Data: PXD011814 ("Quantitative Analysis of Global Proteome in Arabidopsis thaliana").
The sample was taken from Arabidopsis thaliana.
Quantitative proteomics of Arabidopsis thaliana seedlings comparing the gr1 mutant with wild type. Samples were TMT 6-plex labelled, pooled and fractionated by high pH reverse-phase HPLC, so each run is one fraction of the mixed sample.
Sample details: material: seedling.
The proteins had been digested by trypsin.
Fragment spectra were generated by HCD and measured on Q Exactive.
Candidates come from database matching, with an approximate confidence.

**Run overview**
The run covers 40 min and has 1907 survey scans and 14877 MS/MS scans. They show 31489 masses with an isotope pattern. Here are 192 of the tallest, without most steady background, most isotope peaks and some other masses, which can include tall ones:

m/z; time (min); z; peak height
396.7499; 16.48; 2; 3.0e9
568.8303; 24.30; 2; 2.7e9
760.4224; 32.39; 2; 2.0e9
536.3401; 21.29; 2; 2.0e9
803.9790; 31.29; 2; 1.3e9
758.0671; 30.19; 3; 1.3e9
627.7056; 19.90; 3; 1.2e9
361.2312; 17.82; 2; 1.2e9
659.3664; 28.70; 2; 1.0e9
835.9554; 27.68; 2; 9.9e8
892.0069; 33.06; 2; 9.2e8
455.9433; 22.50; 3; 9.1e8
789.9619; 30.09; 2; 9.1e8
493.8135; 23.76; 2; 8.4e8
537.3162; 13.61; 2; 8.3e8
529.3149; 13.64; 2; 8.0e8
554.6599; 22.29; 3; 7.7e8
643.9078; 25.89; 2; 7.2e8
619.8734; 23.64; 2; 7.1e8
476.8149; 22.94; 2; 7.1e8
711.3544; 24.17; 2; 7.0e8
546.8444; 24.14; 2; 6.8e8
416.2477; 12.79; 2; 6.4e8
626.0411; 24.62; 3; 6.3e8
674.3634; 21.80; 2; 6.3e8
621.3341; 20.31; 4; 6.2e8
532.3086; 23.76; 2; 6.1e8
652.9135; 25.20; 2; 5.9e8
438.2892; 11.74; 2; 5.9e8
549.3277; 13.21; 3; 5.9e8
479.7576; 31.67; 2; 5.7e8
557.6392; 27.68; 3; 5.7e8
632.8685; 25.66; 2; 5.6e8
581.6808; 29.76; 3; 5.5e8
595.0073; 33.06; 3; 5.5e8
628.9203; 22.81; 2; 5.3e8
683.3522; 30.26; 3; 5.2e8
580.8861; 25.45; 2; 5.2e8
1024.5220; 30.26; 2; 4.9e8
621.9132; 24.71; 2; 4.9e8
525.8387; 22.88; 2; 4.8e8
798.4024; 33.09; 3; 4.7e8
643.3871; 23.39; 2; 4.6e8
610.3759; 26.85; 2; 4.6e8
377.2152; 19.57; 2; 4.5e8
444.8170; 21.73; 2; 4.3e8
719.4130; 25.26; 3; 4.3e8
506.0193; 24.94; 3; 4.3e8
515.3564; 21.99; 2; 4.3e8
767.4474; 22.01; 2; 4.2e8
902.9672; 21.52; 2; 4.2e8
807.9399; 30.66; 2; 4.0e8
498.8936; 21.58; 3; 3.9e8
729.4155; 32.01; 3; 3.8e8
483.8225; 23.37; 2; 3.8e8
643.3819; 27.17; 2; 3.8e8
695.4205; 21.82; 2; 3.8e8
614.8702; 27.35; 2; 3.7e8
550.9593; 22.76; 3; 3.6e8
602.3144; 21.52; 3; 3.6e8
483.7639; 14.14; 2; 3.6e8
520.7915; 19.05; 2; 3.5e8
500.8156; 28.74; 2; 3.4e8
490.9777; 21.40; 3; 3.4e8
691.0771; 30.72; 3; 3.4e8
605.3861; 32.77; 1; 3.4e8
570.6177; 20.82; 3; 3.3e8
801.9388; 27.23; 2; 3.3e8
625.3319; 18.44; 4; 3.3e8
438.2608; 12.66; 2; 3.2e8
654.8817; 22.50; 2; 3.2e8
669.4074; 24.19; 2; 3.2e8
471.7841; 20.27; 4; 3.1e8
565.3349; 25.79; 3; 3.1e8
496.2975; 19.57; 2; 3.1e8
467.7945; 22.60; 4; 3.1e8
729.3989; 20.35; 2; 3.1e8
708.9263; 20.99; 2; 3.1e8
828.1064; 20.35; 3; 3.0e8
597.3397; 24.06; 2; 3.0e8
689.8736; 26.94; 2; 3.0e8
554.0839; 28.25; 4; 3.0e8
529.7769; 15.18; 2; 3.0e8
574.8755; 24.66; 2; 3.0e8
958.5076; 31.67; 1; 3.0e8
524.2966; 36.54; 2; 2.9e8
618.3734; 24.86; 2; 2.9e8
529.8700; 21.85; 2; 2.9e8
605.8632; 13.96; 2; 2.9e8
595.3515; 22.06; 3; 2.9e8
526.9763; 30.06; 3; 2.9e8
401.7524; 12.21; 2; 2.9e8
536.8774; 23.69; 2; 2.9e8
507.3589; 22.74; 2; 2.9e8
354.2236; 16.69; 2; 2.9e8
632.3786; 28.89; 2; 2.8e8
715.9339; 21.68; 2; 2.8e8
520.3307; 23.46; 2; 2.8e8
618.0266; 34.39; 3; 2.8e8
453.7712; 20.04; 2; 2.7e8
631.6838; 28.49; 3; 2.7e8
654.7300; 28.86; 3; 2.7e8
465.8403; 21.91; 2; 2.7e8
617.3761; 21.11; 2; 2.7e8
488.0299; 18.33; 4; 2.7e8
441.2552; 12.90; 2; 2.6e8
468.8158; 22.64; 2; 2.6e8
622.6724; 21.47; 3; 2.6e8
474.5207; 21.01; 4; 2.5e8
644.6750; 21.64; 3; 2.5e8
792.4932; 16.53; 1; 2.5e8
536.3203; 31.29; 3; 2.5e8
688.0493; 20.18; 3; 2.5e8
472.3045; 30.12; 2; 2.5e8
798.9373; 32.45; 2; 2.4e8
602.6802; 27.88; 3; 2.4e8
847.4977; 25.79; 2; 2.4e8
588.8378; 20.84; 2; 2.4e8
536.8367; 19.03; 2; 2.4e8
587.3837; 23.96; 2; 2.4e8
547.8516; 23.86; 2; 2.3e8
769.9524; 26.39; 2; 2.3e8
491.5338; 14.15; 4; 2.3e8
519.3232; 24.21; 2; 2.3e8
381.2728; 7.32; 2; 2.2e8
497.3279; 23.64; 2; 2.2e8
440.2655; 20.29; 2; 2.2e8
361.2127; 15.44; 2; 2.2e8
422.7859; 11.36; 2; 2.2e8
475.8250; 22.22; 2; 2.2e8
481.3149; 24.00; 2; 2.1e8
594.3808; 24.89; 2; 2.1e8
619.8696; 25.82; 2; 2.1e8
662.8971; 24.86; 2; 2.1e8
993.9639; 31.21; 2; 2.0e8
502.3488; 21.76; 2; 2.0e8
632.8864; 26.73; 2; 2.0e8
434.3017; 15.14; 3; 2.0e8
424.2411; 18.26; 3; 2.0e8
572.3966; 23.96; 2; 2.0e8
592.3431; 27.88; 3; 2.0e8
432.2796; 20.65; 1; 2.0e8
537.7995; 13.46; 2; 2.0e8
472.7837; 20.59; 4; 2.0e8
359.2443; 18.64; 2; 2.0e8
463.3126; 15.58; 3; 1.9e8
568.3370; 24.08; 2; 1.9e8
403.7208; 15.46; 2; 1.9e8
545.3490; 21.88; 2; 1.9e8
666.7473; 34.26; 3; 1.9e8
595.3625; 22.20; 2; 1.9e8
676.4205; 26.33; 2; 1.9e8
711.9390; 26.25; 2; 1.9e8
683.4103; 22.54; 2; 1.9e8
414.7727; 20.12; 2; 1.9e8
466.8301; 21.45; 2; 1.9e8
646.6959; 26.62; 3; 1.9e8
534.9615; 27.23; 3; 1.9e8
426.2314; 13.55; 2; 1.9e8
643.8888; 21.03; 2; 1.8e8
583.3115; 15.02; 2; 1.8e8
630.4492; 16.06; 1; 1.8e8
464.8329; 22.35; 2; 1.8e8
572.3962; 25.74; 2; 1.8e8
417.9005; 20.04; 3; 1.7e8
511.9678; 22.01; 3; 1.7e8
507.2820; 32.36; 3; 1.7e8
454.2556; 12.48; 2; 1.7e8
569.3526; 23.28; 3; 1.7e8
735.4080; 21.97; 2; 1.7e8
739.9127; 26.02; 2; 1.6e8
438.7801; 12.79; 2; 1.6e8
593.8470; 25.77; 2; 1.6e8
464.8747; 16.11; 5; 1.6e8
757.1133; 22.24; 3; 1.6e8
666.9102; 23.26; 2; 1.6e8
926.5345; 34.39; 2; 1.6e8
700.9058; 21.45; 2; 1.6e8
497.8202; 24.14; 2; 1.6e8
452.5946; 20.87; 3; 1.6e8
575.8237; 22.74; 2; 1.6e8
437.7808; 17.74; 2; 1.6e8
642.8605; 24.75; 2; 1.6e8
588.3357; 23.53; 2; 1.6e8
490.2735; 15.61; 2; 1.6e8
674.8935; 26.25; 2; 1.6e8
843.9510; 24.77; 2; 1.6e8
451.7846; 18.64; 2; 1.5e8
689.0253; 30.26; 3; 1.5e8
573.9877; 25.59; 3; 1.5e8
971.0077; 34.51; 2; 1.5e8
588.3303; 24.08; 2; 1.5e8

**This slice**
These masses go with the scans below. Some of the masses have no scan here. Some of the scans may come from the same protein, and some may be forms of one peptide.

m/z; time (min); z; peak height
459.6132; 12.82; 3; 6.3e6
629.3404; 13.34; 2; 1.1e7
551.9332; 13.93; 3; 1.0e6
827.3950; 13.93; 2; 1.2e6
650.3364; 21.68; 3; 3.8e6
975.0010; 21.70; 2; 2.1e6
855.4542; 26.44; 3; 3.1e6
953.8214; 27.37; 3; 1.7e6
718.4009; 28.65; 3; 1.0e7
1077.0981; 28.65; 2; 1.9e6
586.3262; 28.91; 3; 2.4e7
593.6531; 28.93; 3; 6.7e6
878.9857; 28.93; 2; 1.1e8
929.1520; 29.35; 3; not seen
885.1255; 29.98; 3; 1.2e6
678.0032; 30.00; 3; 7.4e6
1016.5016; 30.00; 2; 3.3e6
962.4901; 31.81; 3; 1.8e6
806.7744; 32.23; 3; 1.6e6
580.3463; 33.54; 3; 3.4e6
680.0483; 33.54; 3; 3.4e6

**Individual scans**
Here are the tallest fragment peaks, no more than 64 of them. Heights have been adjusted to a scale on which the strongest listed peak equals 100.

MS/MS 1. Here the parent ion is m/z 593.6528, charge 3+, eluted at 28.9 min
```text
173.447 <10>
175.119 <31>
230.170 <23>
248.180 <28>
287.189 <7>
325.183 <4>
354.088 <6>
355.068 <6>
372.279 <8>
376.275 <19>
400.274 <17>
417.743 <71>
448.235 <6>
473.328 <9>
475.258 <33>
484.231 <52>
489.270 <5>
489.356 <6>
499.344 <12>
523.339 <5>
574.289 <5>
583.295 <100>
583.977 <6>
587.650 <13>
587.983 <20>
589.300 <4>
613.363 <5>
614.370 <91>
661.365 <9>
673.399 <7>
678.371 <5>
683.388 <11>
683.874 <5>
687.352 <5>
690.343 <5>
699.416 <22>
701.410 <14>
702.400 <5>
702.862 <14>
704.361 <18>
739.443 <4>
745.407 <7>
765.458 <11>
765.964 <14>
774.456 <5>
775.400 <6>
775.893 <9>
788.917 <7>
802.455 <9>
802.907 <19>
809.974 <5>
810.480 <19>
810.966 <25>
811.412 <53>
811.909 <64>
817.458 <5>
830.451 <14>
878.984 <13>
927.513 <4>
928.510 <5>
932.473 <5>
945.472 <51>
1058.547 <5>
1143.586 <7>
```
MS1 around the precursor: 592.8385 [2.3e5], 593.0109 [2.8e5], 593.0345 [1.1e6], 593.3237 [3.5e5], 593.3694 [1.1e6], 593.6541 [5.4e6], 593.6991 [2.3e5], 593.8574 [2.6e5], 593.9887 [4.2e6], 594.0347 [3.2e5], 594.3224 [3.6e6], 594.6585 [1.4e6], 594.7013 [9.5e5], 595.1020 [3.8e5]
Fragment assignments: -
ID: no peptide assigned

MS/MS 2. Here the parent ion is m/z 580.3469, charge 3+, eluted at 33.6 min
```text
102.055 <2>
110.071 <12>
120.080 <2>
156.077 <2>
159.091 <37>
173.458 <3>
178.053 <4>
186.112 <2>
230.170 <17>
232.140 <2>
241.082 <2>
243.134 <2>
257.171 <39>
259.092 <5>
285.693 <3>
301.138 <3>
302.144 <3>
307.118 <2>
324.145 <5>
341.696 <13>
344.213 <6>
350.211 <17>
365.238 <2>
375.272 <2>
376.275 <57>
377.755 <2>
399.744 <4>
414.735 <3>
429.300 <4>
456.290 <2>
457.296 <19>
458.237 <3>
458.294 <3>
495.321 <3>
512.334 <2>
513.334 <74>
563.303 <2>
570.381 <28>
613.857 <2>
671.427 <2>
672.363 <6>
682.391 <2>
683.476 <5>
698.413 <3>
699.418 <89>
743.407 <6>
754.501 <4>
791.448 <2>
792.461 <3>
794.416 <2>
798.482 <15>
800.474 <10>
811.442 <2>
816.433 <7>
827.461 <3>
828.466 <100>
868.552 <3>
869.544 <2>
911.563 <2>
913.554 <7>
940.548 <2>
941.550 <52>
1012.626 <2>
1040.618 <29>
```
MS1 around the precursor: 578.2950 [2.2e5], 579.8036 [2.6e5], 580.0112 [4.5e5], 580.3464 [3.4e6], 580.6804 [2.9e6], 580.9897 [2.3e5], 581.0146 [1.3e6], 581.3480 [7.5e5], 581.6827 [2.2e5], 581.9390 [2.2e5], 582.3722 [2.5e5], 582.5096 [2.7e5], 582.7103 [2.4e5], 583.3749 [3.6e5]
Fragment assignments: 376.275 = y1 +K[TMT6plex], 513.334 = y2 +H, 257.171 = y2^2, 350.211 = y3^2 +W, 798.482 = y4 +V, 399.744 = y4^2, 911.563 = y5 +I, 456.290 = y5^2, 698.413 = y9^2, 344.213 = b1 +[TMT6plex]-N, 457.296 = b2 +I, 570.381 = b3 +L, 699.418 = b4 +E, 828.466 = b5 +E, 941.550 = b6 +I, 1040.618 = b7 +V, 495.321 = y2-18, 341.696 = y3-17^2, 811.442 = b5-17, 429.300 = a2, 671.427 = a4, 800.474 = a5, 913.554 = a6, 1012.626 = a7, 241.082 = internal EE-18, 243.134 = internal LE, 259.092 = internal EE, 324.145 = internal WH, 102.055 = imm E, 110.071 = imm H, 159.091 = imm W, 230.170 = cleaved tag
ID: [TMT6plex]-NILEEIVWHK[TMT6plex]
P(correct): 99%

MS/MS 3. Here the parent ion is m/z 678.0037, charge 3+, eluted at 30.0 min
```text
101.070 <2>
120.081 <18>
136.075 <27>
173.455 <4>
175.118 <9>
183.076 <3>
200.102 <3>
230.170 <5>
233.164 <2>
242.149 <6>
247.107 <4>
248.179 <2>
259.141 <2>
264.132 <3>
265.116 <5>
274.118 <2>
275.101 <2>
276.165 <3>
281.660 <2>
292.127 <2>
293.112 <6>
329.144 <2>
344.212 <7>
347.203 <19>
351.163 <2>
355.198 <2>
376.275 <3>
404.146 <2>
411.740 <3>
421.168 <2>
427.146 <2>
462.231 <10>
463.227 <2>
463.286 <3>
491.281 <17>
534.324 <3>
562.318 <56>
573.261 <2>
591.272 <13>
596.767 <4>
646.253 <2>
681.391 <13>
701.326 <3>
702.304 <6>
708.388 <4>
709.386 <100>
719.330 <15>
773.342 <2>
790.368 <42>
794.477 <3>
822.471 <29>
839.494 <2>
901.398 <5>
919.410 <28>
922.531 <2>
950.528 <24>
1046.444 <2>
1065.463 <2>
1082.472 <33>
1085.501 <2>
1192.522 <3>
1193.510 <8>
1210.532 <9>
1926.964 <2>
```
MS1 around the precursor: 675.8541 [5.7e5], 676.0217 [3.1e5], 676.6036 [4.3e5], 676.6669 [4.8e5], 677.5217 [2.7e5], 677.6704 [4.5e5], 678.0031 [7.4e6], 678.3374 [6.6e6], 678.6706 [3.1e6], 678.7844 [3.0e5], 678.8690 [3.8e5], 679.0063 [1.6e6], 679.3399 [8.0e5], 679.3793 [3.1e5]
Fragment assignments: 175.118 = y1 +R, 276.165 = y2 +T, 347.203 = y3 +A, 462.231 = y4 +D, 591.272 = y5 +E, 719.330 = y6 +Q, 790.368 = y7 +A, 919.410 = y8 +E, 1082.472 = y9 +Y, 1210.532 = y10 +Q, 344.212 = b1 +[TMT6plex]-N, 491.281 = b2 +F, 562.318 = b3 +A, 709.386 = b4 +F, 822.471 = b5 +I, 950.528 = b6 +Q, 259.141 = y2-17, 573.261 = y5-18, 701.326 = y6-18, 702.304 = y6-17, 351.163 = y6-18^2, 773.342 = y7-17, 901.398 = y8-18, 1192.522 = y10-18, 1193.510 = y10-17, 596.767 = y10-18^2, 463.286 = a2, 534.324 = a3, 681.391 = a4, 794.477 = a5, 922.531 = a6, 200.102 = internal AQ, 242.149 = internal IQ, 264.132 = internal QY-28, 265.116 = internal YE-28, 275.101 = internal YE-18, 292.127 = internal QY, 293.112 = internal YE, 329.144 = internal EAQ, 421.168 = internal QYE, 101.070 = imm Q, 120.081 = imm F, 136.075 = imm Y, 230.170 = cleaved tag
ID: [TMT6plex]-NFAFIQYEAQEDATR
P(correct): 99%

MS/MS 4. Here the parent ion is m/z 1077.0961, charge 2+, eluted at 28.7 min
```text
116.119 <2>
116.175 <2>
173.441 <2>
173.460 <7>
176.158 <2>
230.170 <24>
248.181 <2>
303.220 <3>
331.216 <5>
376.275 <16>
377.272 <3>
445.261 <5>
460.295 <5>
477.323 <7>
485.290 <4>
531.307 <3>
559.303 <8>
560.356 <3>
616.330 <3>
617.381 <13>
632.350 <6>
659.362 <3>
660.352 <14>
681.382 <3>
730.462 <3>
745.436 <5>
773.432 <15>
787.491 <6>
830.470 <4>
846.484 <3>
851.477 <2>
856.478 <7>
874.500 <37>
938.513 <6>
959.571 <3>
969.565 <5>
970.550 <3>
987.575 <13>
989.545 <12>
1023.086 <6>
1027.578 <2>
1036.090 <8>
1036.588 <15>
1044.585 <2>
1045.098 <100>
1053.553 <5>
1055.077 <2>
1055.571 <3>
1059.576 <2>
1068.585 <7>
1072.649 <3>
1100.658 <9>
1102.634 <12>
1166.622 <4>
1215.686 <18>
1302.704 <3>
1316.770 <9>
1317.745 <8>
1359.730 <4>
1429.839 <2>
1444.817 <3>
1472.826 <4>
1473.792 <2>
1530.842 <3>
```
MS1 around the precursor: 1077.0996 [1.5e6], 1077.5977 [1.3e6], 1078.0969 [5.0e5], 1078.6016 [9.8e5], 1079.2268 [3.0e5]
Fragment assignments: 376.275 = y1 +K[TMT6plex], 477.323 = y2 +T, 681.382 = y4 +GM[Oxidation], 851.477 = y6 +GI, 938.513 = y7 +S, 1053.553 = y8 +D, 1166.622 = y9 +I, 331.216 = b1 +[TMT6plex]-T, 445.261 = b2 +N, 559.303 = b3 +N, 660.352 = b4 +T, 773.432 = b5 +L, 874.500 = b6 +T, 987.575 = b7 +I, 1100.658 = b8 +I, 1215.686 = b9 +D, 1302.704 = b10 +S, 1359.730 = b11 +G, 1472.826 = b12 +I, 460.295 = y2-17, 560.356 = y3-64, 617.381 = y4-64, 730.462 = y5-64, 787.491 = y6-64, 989.545 = y8-64, 1102.634 = y9-64, 1316.770 = y11-64, 1429.839 = y12-64, 856.478 = b6-18, 969.565 = b7-18, 970.550 = b7-17, 303.220 = a1, 531.307 = a3, 745.436 = a5, 846.484 = a6, 959.571 = a7, 1072.649 = a8, 1444.817 = a12, 1045.098 = precursor-64^2, 1068.585 = precursor-17^2, 230.170 = cleaved tag
ID: [TMT6plex]-TNNTLTIIDSGIGM[Oxidation]TK[TMT6plex]
P(correct): 99%

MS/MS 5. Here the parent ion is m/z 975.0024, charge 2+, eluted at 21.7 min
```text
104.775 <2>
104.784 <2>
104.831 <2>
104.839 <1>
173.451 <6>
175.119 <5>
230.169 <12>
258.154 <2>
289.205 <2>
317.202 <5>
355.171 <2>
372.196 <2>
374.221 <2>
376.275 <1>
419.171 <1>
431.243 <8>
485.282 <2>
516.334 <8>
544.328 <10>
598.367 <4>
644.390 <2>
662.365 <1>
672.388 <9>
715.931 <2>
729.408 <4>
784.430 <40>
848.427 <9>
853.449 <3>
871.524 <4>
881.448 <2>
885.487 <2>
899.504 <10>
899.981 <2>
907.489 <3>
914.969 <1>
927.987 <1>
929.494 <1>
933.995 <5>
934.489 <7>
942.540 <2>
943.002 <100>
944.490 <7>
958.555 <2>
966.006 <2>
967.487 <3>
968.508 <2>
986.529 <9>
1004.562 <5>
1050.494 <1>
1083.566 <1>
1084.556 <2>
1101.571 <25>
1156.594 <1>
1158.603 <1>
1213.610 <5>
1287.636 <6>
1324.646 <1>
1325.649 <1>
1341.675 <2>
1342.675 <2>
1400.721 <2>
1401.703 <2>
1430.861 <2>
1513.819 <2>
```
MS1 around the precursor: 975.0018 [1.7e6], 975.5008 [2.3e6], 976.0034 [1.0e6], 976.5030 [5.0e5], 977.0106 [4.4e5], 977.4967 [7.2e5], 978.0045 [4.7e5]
Fragment assignments: 175.119 = y1 +R, 662.365 = y5, 848.427 = y7 +GE, 1050.494 = y9 +SN[Deamidated], 317.202 = b1 +[TMT6plex]-S, 374.221 = b2 +G, 431.243 = b3 +G, 544.328 = b4 +I, 672.388 = b5 +Q, 729.408 = b6 +G, 899.504 = b8 +GI, 1101.571 = b10 +SN[Deamidated], 1158.603 = b11 +G, 1287.636 = b12 +E, 1400.721 = b13 +I, 1513.819 = b14 +I, 258.154 = y2-64, 372.196 = y3-64, 419.171 = y3-17, 485.282 = y4-64, 598.367 = y5-64, 784.430 = y7-64, 1156.594 = y11-64, 1213.610 = y12-64, 1341.675 = y13-64, 1083.566 = b10-18, 1084.556 = b10-17, 289.205 = a1, 516.334 = a4, 644.390 = a5, 871.524 = a8, 943.002 = precursor-64^2, 966.006 = precursor-18^2, 230.169 = cleaved tag, 1342.675 = y13-64+i
ID: [TMT6plex]-SGGIQGGISN[Deamidated]GEIINM[Oxidation]R
P(correct): 99%

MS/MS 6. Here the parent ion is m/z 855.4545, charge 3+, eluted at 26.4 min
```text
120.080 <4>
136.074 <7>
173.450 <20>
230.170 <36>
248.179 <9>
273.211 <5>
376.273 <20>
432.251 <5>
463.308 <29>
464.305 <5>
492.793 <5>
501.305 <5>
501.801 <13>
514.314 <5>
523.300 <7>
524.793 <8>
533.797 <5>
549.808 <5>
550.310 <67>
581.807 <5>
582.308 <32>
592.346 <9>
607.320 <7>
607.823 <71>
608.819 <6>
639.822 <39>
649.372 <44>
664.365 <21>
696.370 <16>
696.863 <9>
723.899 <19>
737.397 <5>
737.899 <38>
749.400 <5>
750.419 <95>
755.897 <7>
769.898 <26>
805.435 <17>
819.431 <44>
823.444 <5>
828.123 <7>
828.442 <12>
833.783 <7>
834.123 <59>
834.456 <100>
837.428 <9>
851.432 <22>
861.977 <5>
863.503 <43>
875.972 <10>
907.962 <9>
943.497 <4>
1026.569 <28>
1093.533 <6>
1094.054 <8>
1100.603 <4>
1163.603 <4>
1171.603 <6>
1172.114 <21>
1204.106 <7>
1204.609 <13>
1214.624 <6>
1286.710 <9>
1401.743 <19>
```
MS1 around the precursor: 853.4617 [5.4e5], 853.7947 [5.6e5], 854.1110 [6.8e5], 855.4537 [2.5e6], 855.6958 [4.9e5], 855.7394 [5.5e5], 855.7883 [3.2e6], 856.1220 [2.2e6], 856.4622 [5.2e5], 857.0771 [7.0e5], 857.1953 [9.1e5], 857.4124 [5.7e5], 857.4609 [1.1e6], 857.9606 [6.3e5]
Fragment assignments: 376.273 = y1 +K[TMT6plex], 463.308 = y2 +S, 592.346 = y3 +E, 649.372 = y4 +G, 750.419 = y5 +T, 1026.569 = y7 +YI, 1286.710 = y9 +IF, 1401.743 = y10 +D, 863.503 = b3 +[TMT6plex]-M[Oxidation]K[TMT6plex]E, 432.251 = b3^2, 524.793 = b5^2 +GQ, 1163.603 = b6 +N[Deamidated], 582.308 = b6^2, 639.822 = b7^2 +D, 696.370 = b8^2 +I, 769.898 = b9^2 +F, 851.432 = b10^2 +Y, 907.962 = b11^2 +I, 834.123 = precursor-64^3, 120.080 = imm F, 136.074 = imm Y, 230.170 = cleaved tag, 834.456 = precursor-64^3+i
ID: [TMT6plex]-M[Oxidation]K[TMT6plex]EGQN[Deamidated]DIFYITGESK[TMT6plex]
P(correct): 95%

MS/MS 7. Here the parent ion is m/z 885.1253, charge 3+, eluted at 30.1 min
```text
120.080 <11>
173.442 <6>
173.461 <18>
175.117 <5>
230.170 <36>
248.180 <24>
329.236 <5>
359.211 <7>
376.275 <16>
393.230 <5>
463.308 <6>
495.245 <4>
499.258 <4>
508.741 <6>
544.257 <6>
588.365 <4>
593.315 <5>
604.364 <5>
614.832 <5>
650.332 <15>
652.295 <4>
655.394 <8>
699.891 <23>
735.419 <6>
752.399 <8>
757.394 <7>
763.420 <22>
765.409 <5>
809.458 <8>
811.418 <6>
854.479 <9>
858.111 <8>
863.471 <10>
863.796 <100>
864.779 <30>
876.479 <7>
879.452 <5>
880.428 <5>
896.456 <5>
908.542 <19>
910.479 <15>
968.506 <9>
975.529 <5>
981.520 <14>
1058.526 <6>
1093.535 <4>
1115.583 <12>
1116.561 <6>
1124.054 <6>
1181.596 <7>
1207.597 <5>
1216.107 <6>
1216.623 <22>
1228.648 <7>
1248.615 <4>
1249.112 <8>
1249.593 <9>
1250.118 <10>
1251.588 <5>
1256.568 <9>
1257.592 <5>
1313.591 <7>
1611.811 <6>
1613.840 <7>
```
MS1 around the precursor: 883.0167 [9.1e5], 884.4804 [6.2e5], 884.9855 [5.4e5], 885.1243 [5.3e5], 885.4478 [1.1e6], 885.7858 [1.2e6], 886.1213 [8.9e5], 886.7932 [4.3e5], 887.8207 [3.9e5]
Fragment assignments: -
ID: none found

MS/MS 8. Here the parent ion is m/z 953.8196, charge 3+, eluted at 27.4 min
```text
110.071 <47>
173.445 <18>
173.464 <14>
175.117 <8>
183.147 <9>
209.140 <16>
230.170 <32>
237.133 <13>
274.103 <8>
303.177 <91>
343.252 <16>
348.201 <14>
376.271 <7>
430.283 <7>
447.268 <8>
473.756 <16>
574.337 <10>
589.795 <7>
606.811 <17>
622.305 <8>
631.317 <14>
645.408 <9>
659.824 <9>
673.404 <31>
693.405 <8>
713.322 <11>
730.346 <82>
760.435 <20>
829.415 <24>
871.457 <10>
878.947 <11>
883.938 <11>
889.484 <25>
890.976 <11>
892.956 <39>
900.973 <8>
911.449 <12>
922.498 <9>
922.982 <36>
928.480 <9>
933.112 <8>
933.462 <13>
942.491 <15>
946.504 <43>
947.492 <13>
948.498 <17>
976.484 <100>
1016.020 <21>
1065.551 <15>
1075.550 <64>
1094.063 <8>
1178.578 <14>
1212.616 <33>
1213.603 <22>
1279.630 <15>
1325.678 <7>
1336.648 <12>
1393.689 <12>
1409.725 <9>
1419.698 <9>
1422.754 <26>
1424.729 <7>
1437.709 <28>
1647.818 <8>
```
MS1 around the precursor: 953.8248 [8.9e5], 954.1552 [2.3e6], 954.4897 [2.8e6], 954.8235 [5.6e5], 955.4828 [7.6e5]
Fragment assignments: 175.117 = y1 +R, 303.177 = y2 +Q, 730.346 = y6, 829.415 = y7 +V, 976.484 = y8 +F, 1075.550 = y9 +V, 1212.616 = y10 +H, 606.811 = y10^2, 1325.678 = y11 +I, 1422.754 = y12 +P, 343.252 = b1 +[TMT6plex]-I, 430.283 = b2 +S, 574.337 = b4 +SG, 673.404 = b5 +V, 760.435 = b6 +S, 889.484 = b7 +E, 946.504 = b8 +G, 1178.578 = b10 +MT, 1279.630 = b11 +T, 1336.648 = b12 +G, 1437.709 = b13 +T, 1647.818 = b15 +PI, 892.956 = b16^2 +H, 942.491 = b17^2 +V, 1016.020 = b18^2 +F, 1065.551 = b19^2 +V, 713.322 = y6-17, 871.457 = b7-18, 928.480 = b8-18, 1419.698 = b13-18, 883.938 = b16-18^2, 645.408 = a5, 209.140 = internal HV-28, 237.133 = internal HV, 274.103 = internal SEG, 348.201 = internal PIH, 447.268 = internal PIHV, 693.405 = internal PIHVFV, 110.071 = imm H, 230.170 = cleaved tag
ID: [TMT6plex]-ISSGVSEGMTTGTPIHVFVPNTDQR
P(correct): 99%

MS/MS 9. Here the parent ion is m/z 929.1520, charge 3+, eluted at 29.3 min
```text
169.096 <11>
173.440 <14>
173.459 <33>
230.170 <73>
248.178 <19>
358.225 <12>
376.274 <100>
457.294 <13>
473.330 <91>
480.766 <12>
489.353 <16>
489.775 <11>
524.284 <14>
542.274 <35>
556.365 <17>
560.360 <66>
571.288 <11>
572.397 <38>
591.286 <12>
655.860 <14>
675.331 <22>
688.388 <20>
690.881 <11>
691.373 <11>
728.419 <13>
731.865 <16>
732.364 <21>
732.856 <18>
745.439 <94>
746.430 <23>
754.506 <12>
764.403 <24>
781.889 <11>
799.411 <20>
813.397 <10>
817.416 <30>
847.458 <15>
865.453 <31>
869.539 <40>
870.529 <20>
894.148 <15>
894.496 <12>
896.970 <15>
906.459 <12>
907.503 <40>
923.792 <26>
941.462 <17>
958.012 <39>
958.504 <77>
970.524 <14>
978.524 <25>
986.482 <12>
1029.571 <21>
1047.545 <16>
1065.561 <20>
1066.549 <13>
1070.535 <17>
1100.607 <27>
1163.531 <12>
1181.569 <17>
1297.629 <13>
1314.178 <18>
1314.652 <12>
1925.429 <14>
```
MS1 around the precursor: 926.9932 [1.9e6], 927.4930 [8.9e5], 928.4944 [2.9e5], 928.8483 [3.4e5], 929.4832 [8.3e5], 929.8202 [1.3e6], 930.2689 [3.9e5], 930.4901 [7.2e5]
Fragment assignments: -
ID: no peptide assigned

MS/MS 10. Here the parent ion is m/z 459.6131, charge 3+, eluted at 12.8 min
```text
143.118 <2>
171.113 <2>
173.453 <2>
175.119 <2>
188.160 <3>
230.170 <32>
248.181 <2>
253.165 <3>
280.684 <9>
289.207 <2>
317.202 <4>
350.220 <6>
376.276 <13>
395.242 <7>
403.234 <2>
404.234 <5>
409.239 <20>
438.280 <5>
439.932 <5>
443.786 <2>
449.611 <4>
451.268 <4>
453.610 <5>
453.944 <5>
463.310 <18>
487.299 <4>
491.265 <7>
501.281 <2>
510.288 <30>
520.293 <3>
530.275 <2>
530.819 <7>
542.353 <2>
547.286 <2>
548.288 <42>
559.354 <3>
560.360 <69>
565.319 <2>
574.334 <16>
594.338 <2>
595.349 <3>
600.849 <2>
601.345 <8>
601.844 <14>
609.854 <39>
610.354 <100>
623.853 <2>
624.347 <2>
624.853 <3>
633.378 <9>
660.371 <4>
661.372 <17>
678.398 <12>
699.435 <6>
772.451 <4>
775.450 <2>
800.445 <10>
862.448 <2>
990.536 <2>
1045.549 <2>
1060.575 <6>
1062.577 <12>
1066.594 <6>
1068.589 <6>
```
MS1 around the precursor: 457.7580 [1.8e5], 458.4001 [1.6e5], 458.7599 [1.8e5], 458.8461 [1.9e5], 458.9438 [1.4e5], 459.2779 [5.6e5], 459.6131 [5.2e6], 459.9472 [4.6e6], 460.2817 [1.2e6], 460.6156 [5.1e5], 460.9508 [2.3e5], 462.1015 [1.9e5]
Fragment assignments: 376.276 = y1 +K[TMT6plex], 463.310 = y2 +S, 560.360 = y3 +P, 280.684 = y3^2, 443.786 = y6^2 +GLR, 487.299 = y7^2 +S, 530.819 = y8^2 +S, 317.202 = b1 +[TMT6plex]-S, 404.234 = b2 +S, 491.265 = b3 +S, 548.288 = b4 +G, 661.372 = b5 +L, 409.239 = b6^2 +R, 501.281 = b8^2 +PS, 542.353 = y3-18, 699.435 = y4-17, 350.220 = y4-17^2, 530.275 = b4-18, 800.445 = b6-17, 289.207 = a1, 520.293 = a4, 633.378 = a5, 453.610 = precursor-18^3, 143.118 = internal GL-28, 171.113 = internal GL, 230.170 = cleaved tag, 453.944 = precursor-18^3+i
ID: [TMT6plex]-SSSGLRPSK[TMT6plex]
P(correct): 99%

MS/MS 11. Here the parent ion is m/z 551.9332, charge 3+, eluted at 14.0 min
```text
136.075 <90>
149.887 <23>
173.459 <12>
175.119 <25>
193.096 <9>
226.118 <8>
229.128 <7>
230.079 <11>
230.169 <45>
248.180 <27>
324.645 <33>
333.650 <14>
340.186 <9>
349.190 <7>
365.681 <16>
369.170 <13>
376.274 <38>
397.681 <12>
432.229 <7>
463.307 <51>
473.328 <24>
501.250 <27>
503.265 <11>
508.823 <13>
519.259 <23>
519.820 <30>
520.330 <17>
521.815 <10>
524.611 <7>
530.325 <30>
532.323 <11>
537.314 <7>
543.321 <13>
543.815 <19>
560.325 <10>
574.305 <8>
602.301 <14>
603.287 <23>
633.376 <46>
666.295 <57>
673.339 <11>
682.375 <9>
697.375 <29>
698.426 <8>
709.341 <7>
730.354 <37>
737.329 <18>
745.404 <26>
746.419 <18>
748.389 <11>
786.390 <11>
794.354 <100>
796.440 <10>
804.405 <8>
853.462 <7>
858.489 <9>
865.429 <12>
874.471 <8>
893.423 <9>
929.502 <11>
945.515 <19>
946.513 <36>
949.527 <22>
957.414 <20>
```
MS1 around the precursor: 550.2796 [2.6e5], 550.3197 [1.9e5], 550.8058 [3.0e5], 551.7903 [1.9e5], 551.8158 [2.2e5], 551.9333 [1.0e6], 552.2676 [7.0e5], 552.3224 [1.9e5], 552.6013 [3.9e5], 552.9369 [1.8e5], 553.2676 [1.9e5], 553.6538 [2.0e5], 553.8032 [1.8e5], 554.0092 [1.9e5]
Fragment assignments: 376.274 = y1 +K[TMT6plex], 463.307 = y2 +S, 697.375 = y4 +M[Oxidation]S, 349.190 = y4^2, 432.229 = b2 +[TMT6plex]-DS, 519.259 = b3 +S, 666.295 = b4 +M[Oxidation], 737.329 = b5 +A, 794.354 = b6 +G, 957.414 = b7 +Y, 532.323 = y3-18, 633.376 = y4-64, 340.186 = y4-18^2, 796.440 = y5-64, 853.462 = y6-64, 501.250 = b3-18, 602.301 = b4-64, 673.339 = b5-64, 730.354 = b6-64, 893.423 = b7-64, 709.341 = a5, 136.075 = imm Y, 230.169 = cleaved tag
ID: [TMT6plex]-DSSM[Oxidation]AGYM[Oxidation]SSK[TMT6plex]
P(correct): 99%

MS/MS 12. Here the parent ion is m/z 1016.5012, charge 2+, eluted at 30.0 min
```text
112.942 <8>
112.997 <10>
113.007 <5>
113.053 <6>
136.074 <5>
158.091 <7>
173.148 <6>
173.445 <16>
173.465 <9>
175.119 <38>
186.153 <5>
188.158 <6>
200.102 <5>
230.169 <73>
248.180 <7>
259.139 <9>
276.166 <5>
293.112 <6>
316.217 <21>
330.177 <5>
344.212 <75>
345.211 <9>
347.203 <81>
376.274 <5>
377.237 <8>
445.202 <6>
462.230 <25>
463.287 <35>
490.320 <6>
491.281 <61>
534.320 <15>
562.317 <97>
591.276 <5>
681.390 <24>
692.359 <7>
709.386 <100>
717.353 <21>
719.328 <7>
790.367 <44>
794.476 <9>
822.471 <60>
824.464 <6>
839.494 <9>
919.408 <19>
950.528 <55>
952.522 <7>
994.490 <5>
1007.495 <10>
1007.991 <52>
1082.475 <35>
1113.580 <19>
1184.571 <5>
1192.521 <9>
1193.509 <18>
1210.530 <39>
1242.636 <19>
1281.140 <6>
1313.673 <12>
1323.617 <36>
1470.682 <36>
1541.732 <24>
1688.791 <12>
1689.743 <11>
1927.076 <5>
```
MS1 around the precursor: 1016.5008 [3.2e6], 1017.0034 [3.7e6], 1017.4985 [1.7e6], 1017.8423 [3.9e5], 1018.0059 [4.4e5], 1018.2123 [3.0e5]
Same neutral mass as scan 3, at another charge and at about the same time. Recurring here: scan 3's y3, y4, y5, y6, y7, y8, y9 and y10.
Fragment assignments: 175.119 = y1 +R, 276.166 = y2 +T, 347.203 = y3 +A, 462.230 = y4 +D, 591.276 = y5 +E, 719.328 = y6 +Q, 790.367 = y7 +A, 919.408 = y8 +E, 1082.475 = y9 +Y, 1210.530 = y10 +Q, 1323.617 = y11 +I, 1470.682 = y12 +F, 1541.732 = y13 +A, 1688.791 = y14 +F, 344.212 = b1 +[TMT6plex]-N, 491.281 = b2 +F, 562.317 = b3 +A, 709.386 = b4 +F, 822.471 = b5 +I, 950.528 = b6 +Q, 1242.636 = b8 +YE, 1313.673 = b9 +A, 158.091 = y1-17, 259.139 = y2-17, 330.177 = y3-17, 445.202 = y4-17, 1192.521 = y10-18, 1193.509 = y10-17, 692.359 = b4-17, 316.217 = a1, 463.287 = a2, 534.320 = a3, 681.390 = a4, 794.476 = a5, 1007.495 = precursor-18^2, 1007.991 = precursor-17^2, 200.102 = internal AQ, 293.112 = internal YE, 136.074 = imm Y, 230.169 = cleaved tag
ID: [TMT6plex]-NFAFIQYEAQEDATR
P(correct): 99%

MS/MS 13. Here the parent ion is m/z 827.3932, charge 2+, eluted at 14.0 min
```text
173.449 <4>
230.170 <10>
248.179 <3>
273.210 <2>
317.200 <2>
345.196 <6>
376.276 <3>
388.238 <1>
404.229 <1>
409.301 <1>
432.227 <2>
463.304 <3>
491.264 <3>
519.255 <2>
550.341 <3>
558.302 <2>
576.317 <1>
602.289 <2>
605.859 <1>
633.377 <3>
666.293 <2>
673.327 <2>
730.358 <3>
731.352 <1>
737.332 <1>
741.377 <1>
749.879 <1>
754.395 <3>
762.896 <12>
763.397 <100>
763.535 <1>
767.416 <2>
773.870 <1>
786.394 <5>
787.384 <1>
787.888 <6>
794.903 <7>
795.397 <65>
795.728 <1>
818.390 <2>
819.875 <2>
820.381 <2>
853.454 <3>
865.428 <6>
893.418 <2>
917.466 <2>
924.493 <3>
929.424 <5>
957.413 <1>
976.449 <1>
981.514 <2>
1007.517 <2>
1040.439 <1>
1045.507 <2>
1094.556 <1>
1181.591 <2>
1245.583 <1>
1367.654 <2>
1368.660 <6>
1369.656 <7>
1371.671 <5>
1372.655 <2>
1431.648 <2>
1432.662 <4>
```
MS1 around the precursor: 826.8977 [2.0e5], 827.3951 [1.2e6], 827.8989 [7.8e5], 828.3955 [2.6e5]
Same neutral mass as scan 11, in a different charge state and at about the same time. Shared peaks include that scan's b2, b3, b4, b5, b7, y1 and y2.
Fragment assignments: 376.276 = y1 +K[TMT6plex], 463.304 = y2 +S, 550.341 = y3 +S, 917.466 = y6 +GYM[Oxidation], 345.196 = b1 +[TMT6plex]-D, 432.227 = b2 +S, 519.255 = b3 +S, 666.293 = b4 +M[Oxidation], 737.332 = b5 +A, 957.413 = b7 +GY, 633.377 = y4-64, 853.454 = y6-64, 924.493 = y7-64, 730.358 = b6-64, 893.418 = b7-64, 317.200 = a1, 404.229 = a2, 491.264 = a3, 929.424 = a7, 795.397 = precursor-64^2, 818.390 = precursor-18^2, 230.170 = cleaved tag
ID: [TMT6plex]-DSSM[Oxidation]AGYM[Oxidation]SSK[TMT6plex]
P(correct): 85%
Competing matches: something unlisted - 15%

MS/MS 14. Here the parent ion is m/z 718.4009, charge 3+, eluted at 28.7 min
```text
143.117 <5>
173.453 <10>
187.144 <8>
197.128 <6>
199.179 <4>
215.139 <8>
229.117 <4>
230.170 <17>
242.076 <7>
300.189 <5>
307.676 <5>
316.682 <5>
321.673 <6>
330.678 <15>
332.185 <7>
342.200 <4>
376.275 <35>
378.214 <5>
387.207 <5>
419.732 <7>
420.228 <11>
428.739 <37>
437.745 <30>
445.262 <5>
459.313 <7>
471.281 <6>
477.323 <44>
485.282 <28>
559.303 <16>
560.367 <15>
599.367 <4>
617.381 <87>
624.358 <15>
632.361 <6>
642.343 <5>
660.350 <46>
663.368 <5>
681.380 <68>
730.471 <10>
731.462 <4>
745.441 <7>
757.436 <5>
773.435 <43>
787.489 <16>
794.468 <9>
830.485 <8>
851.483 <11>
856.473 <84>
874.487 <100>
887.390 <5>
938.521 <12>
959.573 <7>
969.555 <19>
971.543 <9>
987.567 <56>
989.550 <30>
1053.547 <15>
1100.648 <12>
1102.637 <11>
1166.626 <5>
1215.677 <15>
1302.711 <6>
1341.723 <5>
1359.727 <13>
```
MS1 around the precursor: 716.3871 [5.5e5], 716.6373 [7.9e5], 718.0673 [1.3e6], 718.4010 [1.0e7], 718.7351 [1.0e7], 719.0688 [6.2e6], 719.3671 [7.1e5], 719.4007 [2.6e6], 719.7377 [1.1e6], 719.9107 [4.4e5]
The same neutral mass as scan 4, in a different charge state and at about the same time. Shared peaks include that scan's b11, y1, y2, y4, y6, y7, y8 and y9.
Fragment assignments: 376.275 = y1 +K[TMT6plex], 477.323 = y2 +T, 624.358 = y3 +M[Oxidation], 681.380 = y4 +G, 794.468 = y5 +I, 851.483 = y6 +G, 938.521 = y7 +S, 1053.547 = y8 +D, 1166.626 = y9 +I, 445.262 = b2 +[TMT6plex]-TN, 559.303 = b3 +N, 660.350 = b4 +T, 773.435 = b5 +L, 874.487 = b6 +T, 987.567 = b7 +I, 1100.648 = b8 +I, 1215.677 = b9 +D, 1302.711 = b10 +S, 1359.727 = b11 +G, 459.313 = y2-18, 617.381 = y4-64, 663.368 = y4-18, 332.185 = y4-18^2, 787.489 = y6-64, 989.550 = y8-64, 1102.637 = y9-64, 642.343 = b4-18, 856.473 = b6-18, 969.555 = b7-18, 1341.723 = b11-18, 745.441 = a5, 959.573 = a7, 187.144 = internal TL-28, 197.128 = internal TL-18, 215.139 = internal TL, 229.117 = internal ID, 342.200 = internal IID, 230.170 = cleaved tag
ID: [TMT6plex]-TNNTLTIIDSGIGM[Oxidation]TK[TMT6plex]
P(correct): 99%

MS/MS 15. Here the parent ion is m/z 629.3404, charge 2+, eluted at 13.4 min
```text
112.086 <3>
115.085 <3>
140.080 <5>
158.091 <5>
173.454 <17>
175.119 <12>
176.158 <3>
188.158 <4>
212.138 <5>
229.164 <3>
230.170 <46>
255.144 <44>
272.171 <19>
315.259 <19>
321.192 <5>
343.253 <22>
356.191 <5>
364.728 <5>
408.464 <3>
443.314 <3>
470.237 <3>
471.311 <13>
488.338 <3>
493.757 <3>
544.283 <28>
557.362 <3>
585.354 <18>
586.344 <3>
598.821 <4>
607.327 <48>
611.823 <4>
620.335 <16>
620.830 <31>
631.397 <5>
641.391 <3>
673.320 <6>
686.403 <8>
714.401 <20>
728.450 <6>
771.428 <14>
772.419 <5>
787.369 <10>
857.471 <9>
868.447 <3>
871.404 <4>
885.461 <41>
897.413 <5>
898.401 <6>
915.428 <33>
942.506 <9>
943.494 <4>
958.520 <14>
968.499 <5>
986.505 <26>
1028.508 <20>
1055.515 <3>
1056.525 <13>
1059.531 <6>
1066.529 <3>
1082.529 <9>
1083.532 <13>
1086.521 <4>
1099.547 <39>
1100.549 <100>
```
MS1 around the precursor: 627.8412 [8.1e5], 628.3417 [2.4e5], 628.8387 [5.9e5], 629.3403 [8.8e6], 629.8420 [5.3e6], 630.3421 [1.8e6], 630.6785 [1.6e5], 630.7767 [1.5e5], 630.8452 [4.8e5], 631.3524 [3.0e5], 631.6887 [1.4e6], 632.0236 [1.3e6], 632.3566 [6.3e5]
Fragment assignments: 175.119 = y1 +R, 272.171 = y2 +P, 544.283 = y5 +GNT, 673.320 = y6 +E, 787.369 = y7 +N, 915.428 = y8 +Q, 343.253 = b1 +[TMT6plex]-L, 471.311 = b2 +Q, 585.354 = b3 +N, 714.401 = b4 +E, 771.428 = b5 +G, 885.461 = b6 +N, 986.505 = b7 +T, 158.091 = y1-17, 255.144 = y2-17, 356.191 = y3-17, 470.237 = y4-17, 897.413 = y8-18, 898.401 = y8-17, 868.447 = b6-17, 968.499 = b7-18, 1066.529 = b8-17, 315.259 = a1, 443.314 = a2, 557.362 = a3, 686.403 = a4, 857.471 = a6, 958.520 = a7, 620.335 = precursor-18^2, 620.830 = precursor-17^2, 112.086 = imm R-17, 230.170 = cleaved tag
ID: [TMT6plex]-LQNEGNTPR
P(correct): 99%

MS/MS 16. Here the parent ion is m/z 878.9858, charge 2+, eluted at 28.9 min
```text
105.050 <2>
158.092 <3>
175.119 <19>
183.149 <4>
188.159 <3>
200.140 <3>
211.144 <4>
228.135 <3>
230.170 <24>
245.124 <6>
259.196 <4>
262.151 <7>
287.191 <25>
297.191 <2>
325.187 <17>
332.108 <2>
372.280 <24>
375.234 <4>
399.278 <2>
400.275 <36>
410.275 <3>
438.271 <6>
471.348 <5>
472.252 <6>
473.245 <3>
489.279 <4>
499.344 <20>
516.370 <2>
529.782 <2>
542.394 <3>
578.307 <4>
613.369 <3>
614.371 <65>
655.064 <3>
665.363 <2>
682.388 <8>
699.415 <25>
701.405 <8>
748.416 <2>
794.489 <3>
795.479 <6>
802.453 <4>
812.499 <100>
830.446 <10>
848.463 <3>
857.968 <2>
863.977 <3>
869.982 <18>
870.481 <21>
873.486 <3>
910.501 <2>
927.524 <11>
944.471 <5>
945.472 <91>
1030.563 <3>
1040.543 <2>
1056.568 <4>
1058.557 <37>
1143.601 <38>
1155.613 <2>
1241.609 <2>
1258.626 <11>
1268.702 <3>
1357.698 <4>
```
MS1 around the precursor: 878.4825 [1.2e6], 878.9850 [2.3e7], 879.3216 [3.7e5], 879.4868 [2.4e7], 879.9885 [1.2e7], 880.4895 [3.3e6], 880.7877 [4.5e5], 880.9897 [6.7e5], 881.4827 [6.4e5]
Fragment assignments: 175.119 = y1 +R, 262.151 = y2 +S, 375.234 = y3 +I, 489.279 = y4 +N, 699.415 = y6 +PL, 812.499 = y7 +L, 927.524 = y8 +D, 1056.568 = y9 +E, 1143.601 = y10 +S, 1258.626 = y11 +D, 1357.698 = y12 +V, 287.191 = b1 +[TMT6plex]-G, 400.275 = b2 +I, 499.344 = b3 +V, 614.371 = b4 +D, 701.405 = b5 +S, 830.446 = b6 +E, 945.472 = b7 +D, 1058.557 = b8 +L, 1155.613 = b9 +P, 1268.702 = b10 +L, 158.092 = y1-17, 245.124 = y2-17, 472.252 = y4-17, 682.388 = y6-17, 794.489 = y7-18, 795.479 = y7-17, 910.501 = y8-17, 1241.609 = y11-17, 1040.543 = b8-18, 259.196 = a1, 372.280 = a2, 471.348 = a3, 802.453 = a6, 1030.563 = a8, 869.982 = precursor-18^2, 183.149 = internal LP-28, 200.140 = internal LN-28, 211.144 = internal LP, 228.135 = internal LN, 325.187 = internal PLN, 332.108 = internal DSE, 438.271 = internal LPLN, 230.170 = cleaved tag, 870.481 = precursor-18^2+i
ID: [TMT6plex]-GIVDSEDLPLNISR
P(correct): 99%

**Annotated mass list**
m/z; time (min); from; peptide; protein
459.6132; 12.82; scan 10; [TMT6plex]-SSSGLRPSK[TMT6plex]; RS41
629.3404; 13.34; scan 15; [TMT6plex]-LQNEGNTPR; indole-3-glycerol-phosphate synthase (A0A7G2FGM4)
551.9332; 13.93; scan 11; [TMT6plex]-DSSM[Oxidation]AGYM[Oxidation]SSK[TMT6plex]; HSP90-2
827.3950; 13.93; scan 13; [TMT6plex]-DSSM[Oxidation]AGYM[Oxidation]SSK[TMT6plex]; HSP90-2
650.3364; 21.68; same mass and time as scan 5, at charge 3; [TMT6plex]-SGGIQGGISN[Deamidated]GEIINM[Oxidation]R; EMB1144
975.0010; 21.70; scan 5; [TMT6plex]-SGGIQGGISN[Deamidated]GEIINM[Oxidation]R; EMB1144
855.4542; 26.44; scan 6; [TMT6plex]-M[Oxidation]K[TMT6plex]EGQN[Deamidated]DIFYITGESK[TMT6plex]; HSP90-2 (or a close relative)
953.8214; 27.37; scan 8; [TMT6plex]-ISSGVSEGMTTGTPIHVFVPNTDQR; EMB1144
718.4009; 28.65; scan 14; [TMT6plex]-TNNTLTIIDSGIGM[Oxidation]TK[TMT6plex]; HSP90-2 (or a close relative)
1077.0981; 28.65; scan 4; [TMT6plex]-TNNTLTIIDSGIGM[Oxidation]TK[TMT6plex]; HSP90-2 (or a close relative)
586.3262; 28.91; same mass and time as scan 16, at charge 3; [TMT6plex]-GIVDSEDLPLNISR; HSP90-2 (or a close relative)
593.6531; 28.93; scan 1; unknown; -
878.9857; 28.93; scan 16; [TMT6plex]-GIVDSEDLPLNISR; HSP90-2 (or a close relative)
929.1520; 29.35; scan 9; unknown; -
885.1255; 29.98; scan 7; unknown; -
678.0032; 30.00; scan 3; [TMT6plex]-NFAFIQYEAQEDATR; RS41 (or a close relative)
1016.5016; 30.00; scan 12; [TMT6plex]-NFAFIQYEAQEDATR; RS41 (or a close relative)
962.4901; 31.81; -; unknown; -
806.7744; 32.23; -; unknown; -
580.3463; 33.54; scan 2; [TMT6plex]-NILEEIVWHK[TMT6plex]; indole-3-glycerol-phosphate synthase (A0A7G2FGM4)
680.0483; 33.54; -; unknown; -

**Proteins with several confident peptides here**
- Scans 2 and 15: 2 peptides of indole-3-glycerol-phosphate synthase (AT9943_LOCUS21613, A0A7G2FGM4). These scans cover residues 202-220 of its 482 residues.
- Scans 3, 10 and 12: 2 peptides of Serine/arginine-rich splicing factor RS41 (RS41, P92966). These scans cover residues 88-96 and 131-145 of its 356 residues. 1 of the peptides could also come from a close relative.
- Scans 4, 6, 11, 13, 14 and 16: 4 peptides of Heat shock protein 90-2 (HSP90-2, P55737). These scans cover residues 72-87, 358-371, 455-470 and 592-602 of its 699 residues. 3 of the peptides could also come from a close relative.
- Scans 5 and 8: 2 peptides of Chorismate synthase, chloroplastic (EMB1144, P57720). These scans cover residues 116-140 and 334-350 of its 436 residues.